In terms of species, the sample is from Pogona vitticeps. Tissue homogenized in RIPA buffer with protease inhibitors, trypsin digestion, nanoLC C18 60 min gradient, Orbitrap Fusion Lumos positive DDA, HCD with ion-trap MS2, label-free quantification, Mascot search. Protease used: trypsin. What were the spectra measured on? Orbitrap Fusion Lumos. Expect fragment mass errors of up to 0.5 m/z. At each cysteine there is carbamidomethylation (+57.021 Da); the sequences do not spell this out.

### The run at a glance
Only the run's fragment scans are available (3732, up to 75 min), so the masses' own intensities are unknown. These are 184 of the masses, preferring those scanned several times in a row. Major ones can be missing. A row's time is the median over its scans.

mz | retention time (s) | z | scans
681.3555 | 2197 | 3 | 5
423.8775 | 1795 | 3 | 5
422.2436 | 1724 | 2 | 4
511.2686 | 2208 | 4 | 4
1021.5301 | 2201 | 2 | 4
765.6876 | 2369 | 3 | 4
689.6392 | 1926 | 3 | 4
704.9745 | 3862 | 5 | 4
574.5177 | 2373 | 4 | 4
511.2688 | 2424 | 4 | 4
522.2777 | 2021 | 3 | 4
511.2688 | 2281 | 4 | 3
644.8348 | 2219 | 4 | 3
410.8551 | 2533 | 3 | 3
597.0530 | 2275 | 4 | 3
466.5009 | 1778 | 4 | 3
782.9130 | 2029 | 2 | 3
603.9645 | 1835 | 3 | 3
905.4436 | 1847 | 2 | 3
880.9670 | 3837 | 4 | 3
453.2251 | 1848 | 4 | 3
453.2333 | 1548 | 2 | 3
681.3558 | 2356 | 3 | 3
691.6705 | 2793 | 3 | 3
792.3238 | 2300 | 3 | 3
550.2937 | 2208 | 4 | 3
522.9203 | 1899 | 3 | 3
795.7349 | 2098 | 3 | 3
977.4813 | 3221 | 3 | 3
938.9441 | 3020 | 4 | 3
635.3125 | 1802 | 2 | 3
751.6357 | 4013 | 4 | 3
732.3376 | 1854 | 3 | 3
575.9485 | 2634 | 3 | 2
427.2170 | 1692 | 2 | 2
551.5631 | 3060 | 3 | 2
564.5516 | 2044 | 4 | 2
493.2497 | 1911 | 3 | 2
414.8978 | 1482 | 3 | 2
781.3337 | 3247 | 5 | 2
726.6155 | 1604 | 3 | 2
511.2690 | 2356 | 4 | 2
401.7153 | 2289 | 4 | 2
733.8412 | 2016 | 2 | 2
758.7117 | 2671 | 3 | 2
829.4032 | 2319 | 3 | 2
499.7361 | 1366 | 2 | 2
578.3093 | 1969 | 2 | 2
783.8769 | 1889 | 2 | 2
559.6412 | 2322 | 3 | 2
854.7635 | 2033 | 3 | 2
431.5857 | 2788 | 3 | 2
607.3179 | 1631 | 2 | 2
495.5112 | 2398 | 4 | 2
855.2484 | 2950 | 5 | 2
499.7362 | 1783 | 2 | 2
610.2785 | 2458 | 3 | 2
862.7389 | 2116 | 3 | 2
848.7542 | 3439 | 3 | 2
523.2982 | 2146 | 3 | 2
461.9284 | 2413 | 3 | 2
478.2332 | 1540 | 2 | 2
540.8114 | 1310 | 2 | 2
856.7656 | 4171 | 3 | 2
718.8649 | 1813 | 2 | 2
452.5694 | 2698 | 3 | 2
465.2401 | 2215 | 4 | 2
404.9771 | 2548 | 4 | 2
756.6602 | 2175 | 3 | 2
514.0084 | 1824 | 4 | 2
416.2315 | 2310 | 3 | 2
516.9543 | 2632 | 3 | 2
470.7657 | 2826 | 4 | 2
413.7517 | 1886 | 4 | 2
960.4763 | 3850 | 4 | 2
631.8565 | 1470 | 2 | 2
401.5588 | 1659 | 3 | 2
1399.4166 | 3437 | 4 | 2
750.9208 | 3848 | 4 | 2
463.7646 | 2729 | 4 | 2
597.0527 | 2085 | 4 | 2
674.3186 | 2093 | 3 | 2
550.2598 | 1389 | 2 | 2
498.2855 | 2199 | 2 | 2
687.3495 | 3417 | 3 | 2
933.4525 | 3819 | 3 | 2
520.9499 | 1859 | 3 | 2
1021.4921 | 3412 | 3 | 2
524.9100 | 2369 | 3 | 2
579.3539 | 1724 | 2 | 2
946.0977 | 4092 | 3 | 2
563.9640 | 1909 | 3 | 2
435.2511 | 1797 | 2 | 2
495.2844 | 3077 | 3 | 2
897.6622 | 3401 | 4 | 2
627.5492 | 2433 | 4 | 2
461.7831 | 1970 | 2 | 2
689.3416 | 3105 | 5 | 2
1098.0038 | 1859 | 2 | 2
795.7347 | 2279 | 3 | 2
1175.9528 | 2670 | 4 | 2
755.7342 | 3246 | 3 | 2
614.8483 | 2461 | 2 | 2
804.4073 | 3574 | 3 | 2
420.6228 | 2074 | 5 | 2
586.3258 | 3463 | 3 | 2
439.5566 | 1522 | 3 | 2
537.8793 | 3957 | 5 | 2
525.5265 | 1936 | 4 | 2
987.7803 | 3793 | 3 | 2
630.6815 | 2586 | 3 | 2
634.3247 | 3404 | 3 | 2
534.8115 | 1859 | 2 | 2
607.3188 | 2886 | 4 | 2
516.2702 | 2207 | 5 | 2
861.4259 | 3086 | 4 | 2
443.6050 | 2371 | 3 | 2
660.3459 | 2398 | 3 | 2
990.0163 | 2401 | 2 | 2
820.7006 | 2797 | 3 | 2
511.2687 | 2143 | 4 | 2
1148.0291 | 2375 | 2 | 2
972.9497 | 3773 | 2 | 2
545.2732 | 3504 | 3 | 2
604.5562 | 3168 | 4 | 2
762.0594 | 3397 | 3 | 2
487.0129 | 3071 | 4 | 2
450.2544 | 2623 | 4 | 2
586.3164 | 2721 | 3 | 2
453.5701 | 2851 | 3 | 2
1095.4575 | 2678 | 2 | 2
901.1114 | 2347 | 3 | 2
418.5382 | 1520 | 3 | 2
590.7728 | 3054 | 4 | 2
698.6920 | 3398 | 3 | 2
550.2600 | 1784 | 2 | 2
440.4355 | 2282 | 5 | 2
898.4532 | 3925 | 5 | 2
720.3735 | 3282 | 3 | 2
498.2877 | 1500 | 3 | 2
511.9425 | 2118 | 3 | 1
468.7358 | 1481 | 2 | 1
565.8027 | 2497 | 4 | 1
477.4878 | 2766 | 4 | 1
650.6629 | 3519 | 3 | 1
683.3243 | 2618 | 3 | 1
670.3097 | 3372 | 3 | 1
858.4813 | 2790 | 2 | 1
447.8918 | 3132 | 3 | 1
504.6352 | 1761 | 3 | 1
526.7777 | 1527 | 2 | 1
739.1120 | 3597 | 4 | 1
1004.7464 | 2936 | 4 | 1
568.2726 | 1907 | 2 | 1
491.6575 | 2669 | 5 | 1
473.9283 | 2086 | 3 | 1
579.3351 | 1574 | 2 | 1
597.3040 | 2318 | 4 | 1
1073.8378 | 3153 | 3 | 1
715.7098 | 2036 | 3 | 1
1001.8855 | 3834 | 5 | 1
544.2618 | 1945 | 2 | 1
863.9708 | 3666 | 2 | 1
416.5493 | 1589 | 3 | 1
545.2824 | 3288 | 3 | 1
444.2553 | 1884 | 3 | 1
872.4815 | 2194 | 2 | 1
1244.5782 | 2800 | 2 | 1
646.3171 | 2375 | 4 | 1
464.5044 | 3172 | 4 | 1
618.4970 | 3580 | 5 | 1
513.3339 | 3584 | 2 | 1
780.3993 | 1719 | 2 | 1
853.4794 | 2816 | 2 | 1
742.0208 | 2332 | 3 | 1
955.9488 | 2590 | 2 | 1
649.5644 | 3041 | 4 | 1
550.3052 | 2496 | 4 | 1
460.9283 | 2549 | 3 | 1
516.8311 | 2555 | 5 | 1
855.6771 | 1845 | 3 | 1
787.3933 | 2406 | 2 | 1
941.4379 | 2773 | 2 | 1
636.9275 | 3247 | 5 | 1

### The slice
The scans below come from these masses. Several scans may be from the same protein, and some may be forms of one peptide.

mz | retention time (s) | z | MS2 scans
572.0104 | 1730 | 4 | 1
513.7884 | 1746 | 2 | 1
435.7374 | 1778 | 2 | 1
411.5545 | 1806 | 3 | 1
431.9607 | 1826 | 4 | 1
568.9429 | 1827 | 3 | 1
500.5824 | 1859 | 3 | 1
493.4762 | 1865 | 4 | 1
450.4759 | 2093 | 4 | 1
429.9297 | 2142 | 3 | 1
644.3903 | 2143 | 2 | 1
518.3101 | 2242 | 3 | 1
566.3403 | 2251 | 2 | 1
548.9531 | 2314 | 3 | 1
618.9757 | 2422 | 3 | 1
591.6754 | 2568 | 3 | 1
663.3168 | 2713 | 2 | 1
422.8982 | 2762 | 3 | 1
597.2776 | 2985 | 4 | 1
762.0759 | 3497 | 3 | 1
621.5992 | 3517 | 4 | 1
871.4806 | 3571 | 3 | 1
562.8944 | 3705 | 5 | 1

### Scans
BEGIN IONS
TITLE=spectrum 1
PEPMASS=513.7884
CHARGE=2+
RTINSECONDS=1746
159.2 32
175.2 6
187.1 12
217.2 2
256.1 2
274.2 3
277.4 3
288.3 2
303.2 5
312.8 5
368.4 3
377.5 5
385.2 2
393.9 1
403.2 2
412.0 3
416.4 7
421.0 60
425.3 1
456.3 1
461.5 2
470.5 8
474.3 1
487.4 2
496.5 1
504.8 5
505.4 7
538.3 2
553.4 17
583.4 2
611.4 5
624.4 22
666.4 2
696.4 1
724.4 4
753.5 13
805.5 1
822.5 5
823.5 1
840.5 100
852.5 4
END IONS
Proposed sequence: SVSEAHLKR
Confidence: high, 99%
Matched peaks:
  159.2 a2
  175.2 y1
  187.1 b2
  274.2 b3
  277.4 y4²⁺
  303.2 y2
  312.8 y5²⁺
  377.5 y6²⁺
  385.2 b4-H2O
  403.2 b4
  416.4 y3
  421.0 y7²⁺
  456.3 b5-H2O
  470.5 y8²⁺
  474.3 b5
  504.8 p-H2O²⁺
  553.4 y4
  611.4 b6
  624.4 y5
  724.4 b7
  753.5 y6
  822.5 y7-H2O
  840.5 y7
  852.5 b8

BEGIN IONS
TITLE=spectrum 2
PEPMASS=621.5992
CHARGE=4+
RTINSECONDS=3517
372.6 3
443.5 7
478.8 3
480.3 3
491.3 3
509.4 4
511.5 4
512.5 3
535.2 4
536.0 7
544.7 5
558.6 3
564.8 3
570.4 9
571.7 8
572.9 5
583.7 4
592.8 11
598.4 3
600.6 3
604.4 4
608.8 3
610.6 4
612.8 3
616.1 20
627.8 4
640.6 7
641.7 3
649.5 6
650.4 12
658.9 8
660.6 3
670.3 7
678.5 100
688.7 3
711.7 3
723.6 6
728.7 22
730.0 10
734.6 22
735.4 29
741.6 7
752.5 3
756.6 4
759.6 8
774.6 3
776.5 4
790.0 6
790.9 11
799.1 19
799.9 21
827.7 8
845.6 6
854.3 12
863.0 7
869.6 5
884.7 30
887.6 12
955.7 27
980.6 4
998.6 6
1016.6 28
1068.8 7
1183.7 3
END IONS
Proposed sequence: TKVIESTQELGNDLAGVIALQRK
Confidence: high, 99%
Matched peaks:
  592.8 y11²⁺
  649.5 y12²⁺
  728.7 y6
  734.6 y14²⁺
  741.6 b7-H2O
  759.6 b7
  799.1 y15²⁺
  827.7 y7
  854.3 y16-H2O²⁺
  884.7 y8
  887.6 b8
  955.7 y9
  1016.6 b9
  1068.8 y10

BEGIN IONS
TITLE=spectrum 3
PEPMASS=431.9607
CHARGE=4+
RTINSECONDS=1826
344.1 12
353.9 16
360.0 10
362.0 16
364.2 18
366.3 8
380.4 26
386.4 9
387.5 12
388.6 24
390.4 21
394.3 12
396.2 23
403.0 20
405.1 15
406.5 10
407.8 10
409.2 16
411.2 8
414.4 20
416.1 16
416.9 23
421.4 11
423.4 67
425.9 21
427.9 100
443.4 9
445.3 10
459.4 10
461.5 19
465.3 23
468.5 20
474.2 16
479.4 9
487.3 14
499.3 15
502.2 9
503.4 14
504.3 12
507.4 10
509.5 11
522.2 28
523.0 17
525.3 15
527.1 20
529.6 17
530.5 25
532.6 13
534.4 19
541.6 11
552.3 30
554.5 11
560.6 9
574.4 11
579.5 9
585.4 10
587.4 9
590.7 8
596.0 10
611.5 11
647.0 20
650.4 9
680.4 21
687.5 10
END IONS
Proposed sequence: CGSKAYHLQKSTCGK
Confidence: high, 99%
Matched peaks:
  364.2 y3
  403.0 b7²⁺
  427.9 p-H2O⁴⁺
  459.4 b8²⁺
  461.5 y8²⁺
  465.3 y4
  552.3 y5
  611.5 y10²⁺
  680.4 y6

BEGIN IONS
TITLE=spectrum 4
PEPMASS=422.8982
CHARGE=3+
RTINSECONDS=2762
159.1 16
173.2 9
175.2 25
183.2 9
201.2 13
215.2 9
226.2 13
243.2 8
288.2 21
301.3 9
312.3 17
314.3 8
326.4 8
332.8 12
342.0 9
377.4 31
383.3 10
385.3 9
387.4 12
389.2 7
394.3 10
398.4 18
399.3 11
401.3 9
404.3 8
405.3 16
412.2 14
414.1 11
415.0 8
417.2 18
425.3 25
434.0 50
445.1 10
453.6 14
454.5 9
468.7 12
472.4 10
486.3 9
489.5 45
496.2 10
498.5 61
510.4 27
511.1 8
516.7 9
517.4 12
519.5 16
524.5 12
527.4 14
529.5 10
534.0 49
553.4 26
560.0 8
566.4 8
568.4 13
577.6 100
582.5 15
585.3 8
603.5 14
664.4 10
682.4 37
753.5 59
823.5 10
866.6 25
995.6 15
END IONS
Proposed sequence: [Acetyl]-ASAELAEKLHR
Confidence: high, 99%
Matched peaks:
  173.2 a2
  175.2 y1
  201.2 b2
  312.3 y2
  332.8 y8³⁺ or y5-H2O²⁺
  342.0 y5²⁺
  377.4 y6²⁺
  401.3 b4
  417.2 p-H2O³⁺
  425.3 y3
  434.0 y7²⁺
  489.5 y8-H2O²⁺
  498.5 y8²⁺
  534.0 y9²⁺
  553.4 y4
  577.6 y10²⁺
  585.3 b6
  682.4 y5
  753.5 y6
  866.6 y7
  995.6 y8

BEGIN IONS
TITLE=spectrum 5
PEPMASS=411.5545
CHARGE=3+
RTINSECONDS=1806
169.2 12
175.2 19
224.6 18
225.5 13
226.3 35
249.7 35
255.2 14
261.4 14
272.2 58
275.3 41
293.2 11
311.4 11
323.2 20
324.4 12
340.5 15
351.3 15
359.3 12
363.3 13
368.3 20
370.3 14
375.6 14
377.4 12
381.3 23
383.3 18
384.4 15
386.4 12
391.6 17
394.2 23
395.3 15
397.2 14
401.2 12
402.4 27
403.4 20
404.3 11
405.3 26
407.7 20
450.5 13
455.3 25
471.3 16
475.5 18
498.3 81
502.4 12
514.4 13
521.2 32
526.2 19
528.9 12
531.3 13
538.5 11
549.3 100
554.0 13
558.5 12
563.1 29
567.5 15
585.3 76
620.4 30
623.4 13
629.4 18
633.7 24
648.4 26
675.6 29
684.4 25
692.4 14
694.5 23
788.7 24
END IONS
Proposed sequence: RHSPAVSPEPR
Confidence: high, 99%
Matched peaks:
  175.2 y1
  249.7 y4²⁺
  255.2 y2-NH3
  272.2 y2
  275.3 b5²⁺
  293.2 y5²⁺
  368.3 b7²⁺
  381.3 b3
  383.3 y3-H2O
  401.2 y3
  498.3 y4
  531.3 b5-H2O
  549.3 b5
  585.3 y5
  648.4 b6
  684.4 y6

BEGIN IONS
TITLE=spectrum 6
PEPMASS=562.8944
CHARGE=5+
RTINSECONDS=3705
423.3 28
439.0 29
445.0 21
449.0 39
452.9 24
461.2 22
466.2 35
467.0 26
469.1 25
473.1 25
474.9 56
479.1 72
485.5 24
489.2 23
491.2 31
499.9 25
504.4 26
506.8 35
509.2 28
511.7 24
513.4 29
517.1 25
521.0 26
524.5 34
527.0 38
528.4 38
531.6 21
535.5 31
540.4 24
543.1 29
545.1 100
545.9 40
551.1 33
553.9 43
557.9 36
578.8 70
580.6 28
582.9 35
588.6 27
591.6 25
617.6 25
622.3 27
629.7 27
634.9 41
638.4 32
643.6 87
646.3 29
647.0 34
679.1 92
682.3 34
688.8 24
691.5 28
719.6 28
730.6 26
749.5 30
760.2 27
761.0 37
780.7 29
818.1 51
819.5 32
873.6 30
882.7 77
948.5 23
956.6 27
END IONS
Proposed sequence: KHQILEQAVEDYAETVHQLSKTSR
Confidence: high, 99%
Matched peaks:
  474.9 b8²⁺
  489.2 b4-H2O
  491.2 y4
  524.5 b9²⁺
  646.3 b11²⁺
  679.1 y12²⁺
  691.5 y6
  749.5 b6
  818.1 y14²⁺
  819.5 y7
  882.7 y15²⁺
  948.5 b8
  956.6 y8

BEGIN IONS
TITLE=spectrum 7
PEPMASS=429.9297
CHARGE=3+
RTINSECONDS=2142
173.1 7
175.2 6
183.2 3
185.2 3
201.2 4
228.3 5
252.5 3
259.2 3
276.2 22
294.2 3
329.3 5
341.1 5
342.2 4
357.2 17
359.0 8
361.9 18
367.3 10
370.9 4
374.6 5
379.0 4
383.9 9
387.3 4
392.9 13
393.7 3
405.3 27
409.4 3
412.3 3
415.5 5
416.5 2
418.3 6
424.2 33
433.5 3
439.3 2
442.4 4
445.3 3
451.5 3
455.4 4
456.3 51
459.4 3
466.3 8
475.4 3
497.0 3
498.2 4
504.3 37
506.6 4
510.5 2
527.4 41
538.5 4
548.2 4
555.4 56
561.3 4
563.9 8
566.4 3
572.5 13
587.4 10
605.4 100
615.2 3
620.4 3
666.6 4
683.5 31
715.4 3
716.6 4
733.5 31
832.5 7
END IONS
Proposed sequence: RSIVVKTVETR
Confidence: high, 99%
Matched peaks:
  175.2 y1
  259.2 y2-NH3
  276.2 y2
  329.3 a3
  357.2 b3
  367.3 y6²⁺
  383.9 b7-H2O²⁺
  387.3 y3-H2O
  392.9 b7²⁺
  405.3 y3
  424.2 p-H2O³⁺
  439.3 b4-NH3
  442.4 b8²⁺
  456.3 b4
  466.3 y8²⁺
  504.3 y4
  555.4 b5
  566.4 y10²⁺
  587.4 y5-H2O
  605.4 y5
  683.5 b6
  733.5 y6
  832.5 y7

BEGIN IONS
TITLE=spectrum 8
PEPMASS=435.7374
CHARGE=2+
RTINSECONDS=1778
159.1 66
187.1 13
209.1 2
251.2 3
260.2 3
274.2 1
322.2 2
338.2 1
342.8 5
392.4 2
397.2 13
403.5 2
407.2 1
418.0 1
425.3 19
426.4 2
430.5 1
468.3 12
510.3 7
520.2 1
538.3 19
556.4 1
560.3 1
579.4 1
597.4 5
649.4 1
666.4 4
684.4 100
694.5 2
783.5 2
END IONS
Compared with scan 1, this peptide measures about 156.10 Da lighter. Recurring here: that scan's b2. Shifted by that mass: that scan's y3 to 260.2 (y2 here), y4 to 397.2 (y3 here), y5 to 468.3 (y4 here), y6 to 597.4 (y5 here), y7 to 684.4 (y6 here).
Proposed sequence: SVSEAHLK
Confidence: high, 99%
Matched peaks:
  159.1 a2
  187.1 b2
  260.2 y2
  342.8 y6²⁺
  392.4 y7²⁺
  397.2 y3
  468.3 y4
  579.4 y5-H2O
  597.4 y5
  666.4 y6-H2O
  684.4 y6
  783.5 y7

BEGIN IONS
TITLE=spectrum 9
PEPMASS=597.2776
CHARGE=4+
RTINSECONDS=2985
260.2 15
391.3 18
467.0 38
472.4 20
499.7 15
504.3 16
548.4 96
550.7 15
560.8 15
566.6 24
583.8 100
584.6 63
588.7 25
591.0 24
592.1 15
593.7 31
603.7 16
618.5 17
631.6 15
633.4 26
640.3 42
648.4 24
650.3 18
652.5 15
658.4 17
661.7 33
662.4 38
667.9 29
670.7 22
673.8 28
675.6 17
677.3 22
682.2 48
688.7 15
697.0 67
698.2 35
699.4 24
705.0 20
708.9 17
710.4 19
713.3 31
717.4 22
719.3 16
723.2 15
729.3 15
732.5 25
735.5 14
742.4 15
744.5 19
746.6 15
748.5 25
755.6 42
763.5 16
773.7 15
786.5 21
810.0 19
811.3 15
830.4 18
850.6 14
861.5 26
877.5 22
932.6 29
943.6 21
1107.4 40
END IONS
Proposed sequence: MQMLEDEDDLAYAETEKKAR
Confidence: high, 99%
Matched peaks:
  260.2 b2
  391.3 b3
  467.0 y8²⁺
  504.3 b4
  548.4 y9²⁺
  583.8 y10²⁺
  631.6 y5 or y11-H2O²⁺
  633.4 b5
  640.3 y11²⁺
  732.5 y6
  748.5 b6
  755.6 y13²⁺
  763.5 b13²⁺
  861.5 y7
  877.5 y15²⁺
  932.6 y8
  1107.4 b9

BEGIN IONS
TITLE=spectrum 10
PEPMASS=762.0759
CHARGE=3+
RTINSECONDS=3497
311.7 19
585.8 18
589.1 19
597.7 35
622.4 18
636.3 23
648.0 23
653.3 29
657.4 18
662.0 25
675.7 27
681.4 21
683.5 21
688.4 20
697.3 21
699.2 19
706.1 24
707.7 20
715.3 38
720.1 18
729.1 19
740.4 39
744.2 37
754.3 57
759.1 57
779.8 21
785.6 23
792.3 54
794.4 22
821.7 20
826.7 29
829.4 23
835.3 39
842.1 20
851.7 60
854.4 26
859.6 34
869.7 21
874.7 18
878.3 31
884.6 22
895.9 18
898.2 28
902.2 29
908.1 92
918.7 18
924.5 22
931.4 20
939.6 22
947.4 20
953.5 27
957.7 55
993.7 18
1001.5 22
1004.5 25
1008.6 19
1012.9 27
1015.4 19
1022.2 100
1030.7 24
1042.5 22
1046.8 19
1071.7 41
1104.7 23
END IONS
Proposed sequence: unknown

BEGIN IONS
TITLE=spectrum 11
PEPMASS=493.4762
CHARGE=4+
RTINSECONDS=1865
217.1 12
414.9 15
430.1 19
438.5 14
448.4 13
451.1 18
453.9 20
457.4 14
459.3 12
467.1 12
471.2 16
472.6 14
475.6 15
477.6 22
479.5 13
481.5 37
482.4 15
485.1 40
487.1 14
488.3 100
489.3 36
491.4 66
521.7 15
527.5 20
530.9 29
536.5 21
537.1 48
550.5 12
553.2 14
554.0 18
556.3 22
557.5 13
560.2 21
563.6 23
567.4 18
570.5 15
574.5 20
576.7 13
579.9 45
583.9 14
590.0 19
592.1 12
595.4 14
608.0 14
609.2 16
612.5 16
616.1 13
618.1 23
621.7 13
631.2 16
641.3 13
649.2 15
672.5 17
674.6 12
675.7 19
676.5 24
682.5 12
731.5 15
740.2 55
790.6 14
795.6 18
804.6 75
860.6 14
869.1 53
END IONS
Proposed sequence: not identified

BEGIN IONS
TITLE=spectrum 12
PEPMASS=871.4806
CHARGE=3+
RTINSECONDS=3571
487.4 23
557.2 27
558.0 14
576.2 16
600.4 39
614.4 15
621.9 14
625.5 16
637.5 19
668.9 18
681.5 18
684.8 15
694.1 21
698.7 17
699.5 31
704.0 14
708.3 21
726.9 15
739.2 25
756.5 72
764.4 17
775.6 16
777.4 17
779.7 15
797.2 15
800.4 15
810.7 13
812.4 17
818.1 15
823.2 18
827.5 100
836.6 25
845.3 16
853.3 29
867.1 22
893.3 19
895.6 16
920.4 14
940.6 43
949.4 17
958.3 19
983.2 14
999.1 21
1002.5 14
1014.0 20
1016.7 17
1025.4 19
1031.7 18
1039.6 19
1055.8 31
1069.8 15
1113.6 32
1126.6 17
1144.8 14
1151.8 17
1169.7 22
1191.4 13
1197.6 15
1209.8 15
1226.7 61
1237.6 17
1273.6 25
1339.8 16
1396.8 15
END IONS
Proposed sequence: EKTKVIESTQELGNDLAGVIALQR
Confidence: high, 99%
Matched peaks:
  487.4 y4 or b4
  600.4 y5
  637.5 b11²⁺
  681.5 y6-H2O or b6-H2O
  694.1 b12²⁺
  699.5 y6
  756.5 y7
  779.7 b14²⁺
  827.5 y8
  893.3 y17²⁺ or b16²⁺
  940.6 y9
  1016.7 b9
  1055.8 y10
  1169.7 y11
  1226.7 y12
  1273.6 b11
  1339.8 y13

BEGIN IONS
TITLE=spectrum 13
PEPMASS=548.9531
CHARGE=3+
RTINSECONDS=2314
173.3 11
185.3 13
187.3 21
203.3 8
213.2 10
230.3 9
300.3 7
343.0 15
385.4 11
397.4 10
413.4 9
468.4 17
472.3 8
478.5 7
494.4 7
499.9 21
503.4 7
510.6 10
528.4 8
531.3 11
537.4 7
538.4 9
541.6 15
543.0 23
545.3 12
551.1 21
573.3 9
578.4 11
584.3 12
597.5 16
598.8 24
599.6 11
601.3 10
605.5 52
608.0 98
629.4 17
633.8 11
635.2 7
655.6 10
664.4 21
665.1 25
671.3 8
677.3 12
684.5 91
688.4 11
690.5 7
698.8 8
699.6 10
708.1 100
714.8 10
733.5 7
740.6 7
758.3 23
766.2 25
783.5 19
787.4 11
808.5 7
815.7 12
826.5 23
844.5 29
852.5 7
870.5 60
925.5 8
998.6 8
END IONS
Against scan 8, this peptide measures about 774.38 Da heavier. Shared peaks include scan 8's y3, y4, y5, y6, y6²⁺ and y7.
Proposed sequence: ETSLDTKSVSEAHLK
Confidence: high, 99%
Matched peaks:
  203.3 a2
  300.3 b3-H2O
  343.0 y6²⁺
  397.4 y3
  468.4 y4
  499.9 y9²⁺
  597.5 y5
  608.0 y11²⁺
  629.4 b6-H2O
  664.4 y12²⁺
  684.5 y6
  708.1 y13²⁺
  783.5 y7
  844.5 b8-H2O
  852.5 y8-H2O
  870.5 y8
  998.6 y9

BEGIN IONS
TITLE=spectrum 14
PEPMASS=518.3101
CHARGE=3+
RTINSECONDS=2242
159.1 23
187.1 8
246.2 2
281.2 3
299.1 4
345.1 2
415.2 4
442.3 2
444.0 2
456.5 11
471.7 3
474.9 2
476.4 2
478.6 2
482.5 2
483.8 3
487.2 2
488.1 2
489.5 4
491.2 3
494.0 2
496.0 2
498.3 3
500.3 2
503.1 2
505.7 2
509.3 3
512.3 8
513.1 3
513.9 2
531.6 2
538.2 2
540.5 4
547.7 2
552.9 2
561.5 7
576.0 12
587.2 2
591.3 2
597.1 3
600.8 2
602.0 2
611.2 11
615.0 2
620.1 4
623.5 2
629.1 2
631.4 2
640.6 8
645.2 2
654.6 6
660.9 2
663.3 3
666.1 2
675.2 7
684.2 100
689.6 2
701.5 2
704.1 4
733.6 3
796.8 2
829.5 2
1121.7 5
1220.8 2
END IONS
Compared with scan 1, the neutral mass is about 526.35 Da heavier. Recurring here: that scan's b2 and b6. Shifted by that mass, divided by the ion's charge: scan 1's y4²⁺ to 540.5 (y9²⁺ here), y5²⁺ to 576.0 (y10²⁺ here), y6²⁺ to 640.6 (y11²⁺ here), y7²⁺ to 684.2 (y12²⁺ here), y8²⁺ to 733.6 (y13²⁺ here).
Proposed sequence: SVSEAHLKRSIVVK
Confidence: high, 99%
Matched peaks:
  159.1 a2
  187.1 b2
  415.2 y7²⁺
  456.5 y12³⁺
  471.7 y8²⁺
  489.5 y13³⁺
  512.3 p-H2O³⁺
  540.5 y9²⁺
  576.0 y10²⁺
  611.2 b6
  640.6 y11²⁺
  654.6 b12²⁺
  684.2 y12²⁺
  704.1 b13²⁺
  733.6 y13²⁺

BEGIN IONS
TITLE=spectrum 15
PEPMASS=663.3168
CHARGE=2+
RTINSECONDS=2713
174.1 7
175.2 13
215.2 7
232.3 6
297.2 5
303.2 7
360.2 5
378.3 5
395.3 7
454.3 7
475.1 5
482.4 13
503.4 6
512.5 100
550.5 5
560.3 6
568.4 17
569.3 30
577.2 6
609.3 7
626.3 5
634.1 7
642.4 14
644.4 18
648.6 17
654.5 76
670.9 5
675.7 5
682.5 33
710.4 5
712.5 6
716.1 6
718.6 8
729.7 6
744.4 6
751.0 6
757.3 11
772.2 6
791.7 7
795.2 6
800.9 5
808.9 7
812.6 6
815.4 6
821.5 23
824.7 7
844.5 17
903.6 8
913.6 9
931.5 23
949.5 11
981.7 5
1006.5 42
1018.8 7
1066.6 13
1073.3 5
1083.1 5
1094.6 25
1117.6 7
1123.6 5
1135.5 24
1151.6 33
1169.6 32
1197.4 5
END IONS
Proposed sequence: [Acetyl]-MEGQRLSSYGR
Confidence: high, 99%
Matched peaks:
  174.1 b1
  175.2 y1
  215.2 y2-NH3
  232.3 y2
  303.2 b2
  360.2 b3
  378.3 y3-NH3
  395.3 y3
  482.4 y4
  512.5 y9²⁺
  569.3 y5
  626.3 b5-H2O
  644.4 b5
  654.5 p-H2O²⁺
  682.5 y6
  757.3 b6
  821.5 y7-NH3
  844.5 b7
  903.6 a8
  913.6 b8-H2O
  931.5 b8
  949.5 y8-NH3
  1066.6 a9
  1094.6 b9
  1123.6 a10
  1135.5 y10-NH3
  1151.6 b10

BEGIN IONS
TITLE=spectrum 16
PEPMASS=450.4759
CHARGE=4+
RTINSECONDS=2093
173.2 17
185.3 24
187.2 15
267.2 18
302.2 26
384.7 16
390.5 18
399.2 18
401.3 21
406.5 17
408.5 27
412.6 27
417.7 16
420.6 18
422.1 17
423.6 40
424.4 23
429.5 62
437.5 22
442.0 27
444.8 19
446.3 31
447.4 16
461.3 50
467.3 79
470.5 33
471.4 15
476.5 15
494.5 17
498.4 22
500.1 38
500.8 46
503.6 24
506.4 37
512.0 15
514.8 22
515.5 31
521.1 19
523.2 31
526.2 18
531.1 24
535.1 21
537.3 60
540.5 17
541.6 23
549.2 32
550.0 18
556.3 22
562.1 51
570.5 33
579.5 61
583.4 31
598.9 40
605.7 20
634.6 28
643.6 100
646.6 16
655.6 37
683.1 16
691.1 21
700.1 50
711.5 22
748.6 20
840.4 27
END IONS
Proposed sequence: DGEVIKESTQEHKEVA
Confidence: high, 99%
Matched peaks:
  173.2 b2
  302.2 b3
  401.3 b4
  429.5 y11³⁺ or b8²⁺
  446.3 y4
  467.3 y12³⁺
  500.1 y13³⁺
  514.8 y9²⁺
  562.1 y15³⁺
  579.5 y10²⁺
  583.4 y5
  643.6 y11²⁺
  700.1 y12²⁺
  840.4 y7

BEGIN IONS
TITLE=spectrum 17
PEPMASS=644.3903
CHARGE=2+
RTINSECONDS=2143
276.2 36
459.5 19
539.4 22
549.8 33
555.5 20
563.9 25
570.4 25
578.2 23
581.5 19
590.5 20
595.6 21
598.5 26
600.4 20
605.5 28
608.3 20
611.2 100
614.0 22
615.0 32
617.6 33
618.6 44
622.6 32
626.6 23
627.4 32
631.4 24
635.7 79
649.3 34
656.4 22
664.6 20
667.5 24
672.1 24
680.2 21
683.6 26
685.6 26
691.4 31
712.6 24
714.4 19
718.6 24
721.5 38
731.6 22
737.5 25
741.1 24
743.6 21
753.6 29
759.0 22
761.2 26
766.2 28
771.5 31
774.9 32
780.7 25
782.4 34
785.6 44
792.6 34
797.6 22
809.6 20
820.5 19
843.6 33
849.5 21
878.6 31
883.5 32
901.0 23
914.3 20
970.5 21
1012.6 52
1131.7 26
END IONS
The same neutral mass as scan 7, at another charge and at about the same time. Shared peaks include that scan's b5, b6, y2 and y5.
Proposed sequence: RSIVVKTVETR
Confidence: fairly high, 90%
Matched peaks:
  276.2 y2
  555.5 b5
  605.5 y5
  635.7 p-H2O²⁺
  683.6 b6
  883.5 b8
  1012.6 b9
  1131.7 y10

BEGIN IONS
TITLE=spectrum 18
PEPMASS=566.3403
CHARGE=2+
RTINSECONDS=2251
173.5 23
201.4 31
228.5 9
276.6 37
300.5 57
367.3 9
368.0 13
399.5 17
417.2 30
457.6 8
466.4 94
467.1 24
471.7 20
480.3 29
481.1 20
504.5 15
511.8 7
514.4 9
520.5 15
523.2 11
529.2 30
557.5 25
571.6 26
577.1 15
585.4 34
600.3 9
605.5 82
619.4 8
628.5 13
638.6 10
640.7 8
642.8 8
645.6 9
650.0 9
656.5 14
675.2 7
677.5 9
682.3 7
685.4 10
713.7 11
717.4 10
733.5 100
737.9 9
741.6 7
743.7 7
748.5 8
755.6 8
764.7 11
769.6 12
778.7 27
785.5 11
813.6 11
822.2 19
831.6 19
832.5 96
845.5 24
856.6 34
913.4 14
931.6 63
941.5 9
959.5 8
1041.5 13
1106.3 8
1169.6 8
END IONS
Against scan 17, this peptide measures about 156.10 Da lighter. Recurring here: scan 17's y2 and y5. Shifted by that mass: scan 17's b5 to 399.5 (b4 here), b9 to 856.6 (b8 here).
Proposed sequence: SIVVKTVETR
Confidence: high, 99%
Matched peaks:
  173.5 a2
  201.4 b2
  276.6 y2
  300.5 b3
  367.3 y6²⁺
  399.5 b4
  417.2 y7²⁺
  466.4 y8²⁺
  504.5 y4
  523.2 y9²⁺
  557.5 p-H2O²⁺
  605.5 y5
  628.5 b6
  733.5 y6
  832.5 y7
  856.6 b8
  931.6 y8

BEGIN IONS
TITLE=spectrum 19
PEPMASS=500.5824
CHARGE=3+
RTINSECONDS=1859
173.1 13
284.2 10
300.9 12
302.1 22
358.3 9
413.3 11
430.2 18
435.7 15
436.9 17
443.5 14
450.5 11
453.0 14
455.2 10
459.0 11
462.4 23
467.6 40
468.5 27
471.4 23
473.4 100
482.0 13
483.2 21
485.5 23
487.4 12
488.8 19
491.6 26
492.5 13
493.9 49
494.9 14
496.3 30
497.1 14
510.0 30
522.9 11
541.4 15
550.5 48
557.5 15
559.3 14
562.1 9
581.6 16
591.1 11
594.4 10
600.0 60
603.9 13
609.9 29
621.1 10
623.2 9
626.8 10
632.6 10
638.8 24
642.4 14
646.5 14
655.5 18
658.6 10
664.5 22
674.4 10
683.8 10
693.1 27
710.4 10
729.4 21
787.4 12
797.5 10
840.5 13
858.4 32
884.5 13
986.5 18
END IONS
Against scan 16, this peptide measures about 299.15 Da lighter. Recurring here: that scan's b2 and b3. Shifted by that mass, divided by the ion's charge: that scan's y5 to 284.2 (y2 here), y11²⁺ to 493.9 (y8²⁺ here), y12²⁺ to 550.5 (y9²⁺ here).
Proposed sequence: DGEVIKESTQEHK
Confidence: high, 99%
Matched peaks:
  173.1 b2
  284.2 y2
  302.1 b3
  413.3 y3
  471.4 b9-H2O²⁺
  493.9 y8²⁺
  496.3 b5-H2O
  541.4 y4 or y9-H2O²⁺
  550.5 y9²⁺
  600.0 y10²⁺
  642.4 y5 or b6
  664.5 y11²⁺
  693.1 y12²⁺
  729.4 y6
  858.4 y7 or b8
  986.5 y8

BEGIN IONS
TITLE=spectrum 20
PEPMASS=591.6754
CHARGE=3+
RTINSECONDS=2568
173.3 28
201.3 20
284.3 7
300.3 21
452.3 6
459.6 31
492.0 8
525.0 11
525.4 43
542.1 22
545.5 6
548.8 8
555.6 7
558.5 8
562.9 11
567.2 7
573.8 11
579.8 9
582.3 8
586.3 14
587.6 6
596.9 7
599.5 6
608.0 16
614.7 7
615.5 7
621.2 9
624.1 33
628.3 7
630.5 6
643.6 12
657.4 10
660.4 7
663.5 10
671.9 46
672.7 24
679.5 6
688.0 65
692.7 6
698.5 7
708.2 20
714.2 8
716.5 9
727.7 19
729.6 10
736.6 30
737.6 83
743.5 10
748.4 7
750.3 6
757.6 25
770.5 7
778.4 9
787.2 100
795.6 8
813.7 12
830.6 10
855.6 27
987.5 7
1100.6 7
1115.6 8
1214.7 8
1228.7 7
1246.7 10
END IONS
Against scan 18, this peptide measures about 641.34 Da heavier. The peaks in common include that scan's b2 and b3. Moved by the same mass, divided by the ion's charge: scan 18's y5 to 1246.7 (y11 here), y6²⁺ to 688.0 (y12²⁺ here), y7²⁺ to 737.6 (y13²⁺ here), y8²⁺ to 787.2 (y14²⁺ here).
Proposed sequence: SIVVKTVETRDGEVIK
Confidence: high, 99%
Matched peaks:
  173.3 a2
  201.3 b2
  300.3 b3
  459.6 y8²⁺
  525.4 y14³⁺
  545.5 y5
  562.9 y15³⁺
  573.8 y10²⁺
  624.1 y11²⁺
  643.6 b12²⁺
  660.4 y6
  688.0 y12²⁺
  708.2 b13²⁺
  727.7 b7
  737.6 y13²⁺
  757.6 b14²⁺
  787.2 y14²⁺
  1246.7 y11

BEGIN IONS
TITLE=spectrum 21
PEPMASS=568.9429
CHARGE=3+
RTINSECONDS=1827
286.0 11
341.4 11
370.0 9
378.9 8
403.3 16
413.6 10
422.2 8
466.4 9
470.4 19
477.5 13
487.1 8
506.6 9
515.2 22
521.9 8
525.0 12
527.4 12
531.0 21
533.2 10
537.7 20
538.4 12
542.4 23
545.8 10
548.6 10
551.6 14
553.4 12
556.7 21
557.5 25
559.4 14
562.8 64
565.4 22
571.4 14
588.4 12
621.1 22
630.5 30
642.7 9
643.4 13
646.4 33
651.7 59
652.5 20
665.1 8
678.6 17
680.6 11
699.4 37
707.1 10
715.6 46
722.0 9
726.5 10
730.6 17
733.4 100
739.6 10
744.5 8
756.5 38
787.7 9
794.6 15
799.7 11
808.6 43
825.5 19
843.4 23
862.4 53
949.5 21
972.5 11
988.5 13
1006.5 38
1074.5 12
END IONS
Proposed sequence: IRAETQGSESSRPSEA
Confidence: high, 99%
Matched peaks:
  341.4 b3
  378.9 b7²⁺
  403.3 y4
  422.2 b8²⁺
  470.4 b4
  487.1 b9²⁺
  571.4 b5
  646.4 y6
  651.7 b12²⁺
  699.4 b6
  733.4 y7
  756.5 b7
  808.6 b15²⁺
  825.5 b8-H2O
  843.4 b8
  862.4 y8
  949.5 y9
  972.5 b9
  1006.5 y10

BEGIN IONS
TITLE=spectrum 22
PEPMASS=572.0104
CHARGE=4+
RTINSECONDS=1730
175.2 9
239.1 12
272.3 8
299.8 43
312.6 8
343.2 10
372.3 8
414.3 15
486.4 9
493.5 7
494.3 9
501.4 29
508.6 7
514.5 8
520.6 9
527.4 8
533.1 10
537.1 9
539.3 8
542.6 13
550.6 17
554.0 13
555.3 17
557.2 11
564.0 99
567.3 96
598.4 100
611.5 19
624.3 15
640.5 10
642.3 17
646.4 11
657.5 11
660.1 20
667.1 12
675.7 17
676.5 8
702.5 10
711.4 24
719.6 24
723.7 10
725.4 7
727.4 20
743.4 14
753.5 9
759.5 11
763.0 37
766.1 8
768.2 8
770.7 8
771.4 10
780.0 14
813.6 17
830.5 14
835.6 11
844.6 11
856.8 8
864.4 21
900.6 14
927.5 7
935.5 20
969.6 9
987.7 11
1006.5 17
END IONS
Proposed sequence: HTSCSSTSSESKAAHEPSAAPR
Confidence: high, 99%
Matched peaks:
  175.2 y1
  239.1 b2
  272.3 y2
  299.8 y6²⁺
  343.2 y3
  414.3 y4
  486.4 b4
  501.4 y5
  598.4 y6
  611.5 y12²⁺
  640.5 b12²⁺
  642.3 b6-H2O
  702.5 b14-H2O²⁺
  711.4 b14²⁺
  719.6 y14²⁺
  727.4 y7
  763.0 y15²⁺
  780.0 b15²⁺
  813.6 y16²⁺
  835.6 b16-H2O²⁺
  844.6 b16²⁺
  864.4 y8
  900.6 y18²⁺
  927.5 b18-H2O²⁺
  935.5 y9
  1006.5 y10

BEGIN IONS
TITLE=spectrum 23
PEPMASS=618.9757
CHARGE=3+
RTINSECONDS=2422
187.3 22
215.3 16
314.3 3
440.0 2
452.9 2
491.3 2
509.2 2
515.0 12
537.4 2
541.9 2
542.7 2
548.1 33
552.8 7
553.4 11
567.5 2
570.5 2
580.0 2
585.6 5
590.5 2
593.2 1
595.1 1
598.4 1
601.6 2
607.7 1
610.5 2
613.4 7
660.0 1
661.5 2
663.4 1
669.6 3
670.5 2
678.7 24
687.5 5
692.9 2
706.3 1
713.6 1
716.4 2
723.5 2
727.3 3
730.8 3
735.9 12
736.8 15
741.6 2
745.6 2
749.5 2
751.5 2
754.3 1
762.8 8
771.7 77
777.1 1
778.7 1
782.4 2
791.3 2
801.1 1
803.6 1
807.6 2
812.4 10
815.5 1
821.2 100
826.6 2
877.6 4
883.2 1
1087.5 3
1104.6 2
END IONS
Proposed sequence: TLVADNHPESERISMR
Confidence: high, 99%
Matched peaks:
  187.3 a2
  215.3 b2
  314.3 b3
  515.0 y13³⁺
  548.1 y14³⁺
  552.8 y9²⁺
  585.6 y15³⁺
  678.7 y11²⁺
  735.9 y12²⁺
  751.5 b7
  771.7 y13²⁺
  812.4 y14-NH3²⁺ or y14-H2O²⁺
  821.2 y14²⁺
  877.6 y15²⁺
  1087.5 y9-NH3

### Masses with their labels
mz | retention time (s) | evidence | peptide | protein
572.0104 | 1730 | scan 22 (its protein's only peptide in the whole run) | HTSCSSTSSESKAAHEPSAAPR | STIM2 (rests on one peptide)
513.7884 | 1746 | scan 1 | SVSEAHLKR | GFAP
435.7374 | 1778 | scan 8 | SVSEAHLK | GFAP
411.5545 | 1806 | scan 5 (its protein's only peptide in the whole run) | RHSPAVSPEPR | CHAMP1 (rests on one peptide)
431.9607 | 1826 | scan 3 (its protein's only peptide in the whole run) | CGSKAYHLQKSTCGK | RPL37 (rests on one peptide)
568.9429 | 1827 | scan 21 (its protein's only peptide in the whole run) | IRAETQGSESSRPSEA | BCL7C (rests on one peptide)
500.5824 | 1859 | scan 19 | DGEVIKESTQEHK | GFAP
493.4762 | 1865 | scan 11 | unlabelled | -
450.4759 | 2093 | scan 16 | DGEVIKESTQEHKEVA | GFAP
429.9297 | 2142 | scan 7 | RSIVVKTVETR | GFAP
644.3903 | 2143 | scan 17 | RSIVVKTVETR | GFAP
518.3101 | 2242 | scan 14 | SVSEAHLKRSIVVK | GFAP
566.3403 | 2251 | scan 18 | SIVVKTVETR | GFAP
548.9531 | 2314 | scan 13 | ETSLDTKSVSEAHLK | GFAP
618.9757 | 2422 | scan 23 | TLVADNHPESERISMR | SPTBN1
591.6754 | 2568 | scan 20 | SIVVKTVETRDGEVIK | GFAP
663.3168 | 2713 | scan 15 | [Acetyl]-MEGQRLSSYGR | GFAP
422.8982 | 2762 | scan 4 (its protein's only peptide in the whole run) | [Acetyl]-ASAELAEKLHR | EFHD1 (rests on one peptide)
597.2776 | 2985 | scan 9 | MQMLEDEDDLAYAETEKKAR | DYNC1H1
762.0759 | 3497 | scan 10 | unlabelled | -
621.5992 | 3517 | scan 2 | TKVIESTQELGNDLAGVIALQRK | SPTBN1
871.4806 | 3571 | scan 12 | EKTKVIESTQELGNDLAGVIALQR | SPTBN1
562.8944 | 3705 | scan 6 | KHQILEQAVEDYAETVHQLSKTSR | SPTBN1

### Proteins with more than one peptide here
- Scans 1, 7, 8, 13, 14, 15, 16, 17, 18, 19 and 20: 10 peptides of Glial fibrillary acidic protein (GFAP, A0A6J0U1G0). These scans cover residues 1-11 and 405-446 of its 446 residues.
- Scans 2, 6, 12 and 23: 4 peptides of Spectrin beta chain (SPTBN1, A0ABM5FDW6). These scans cover residues 973-997 and 1632-1671 of its 2359 residues.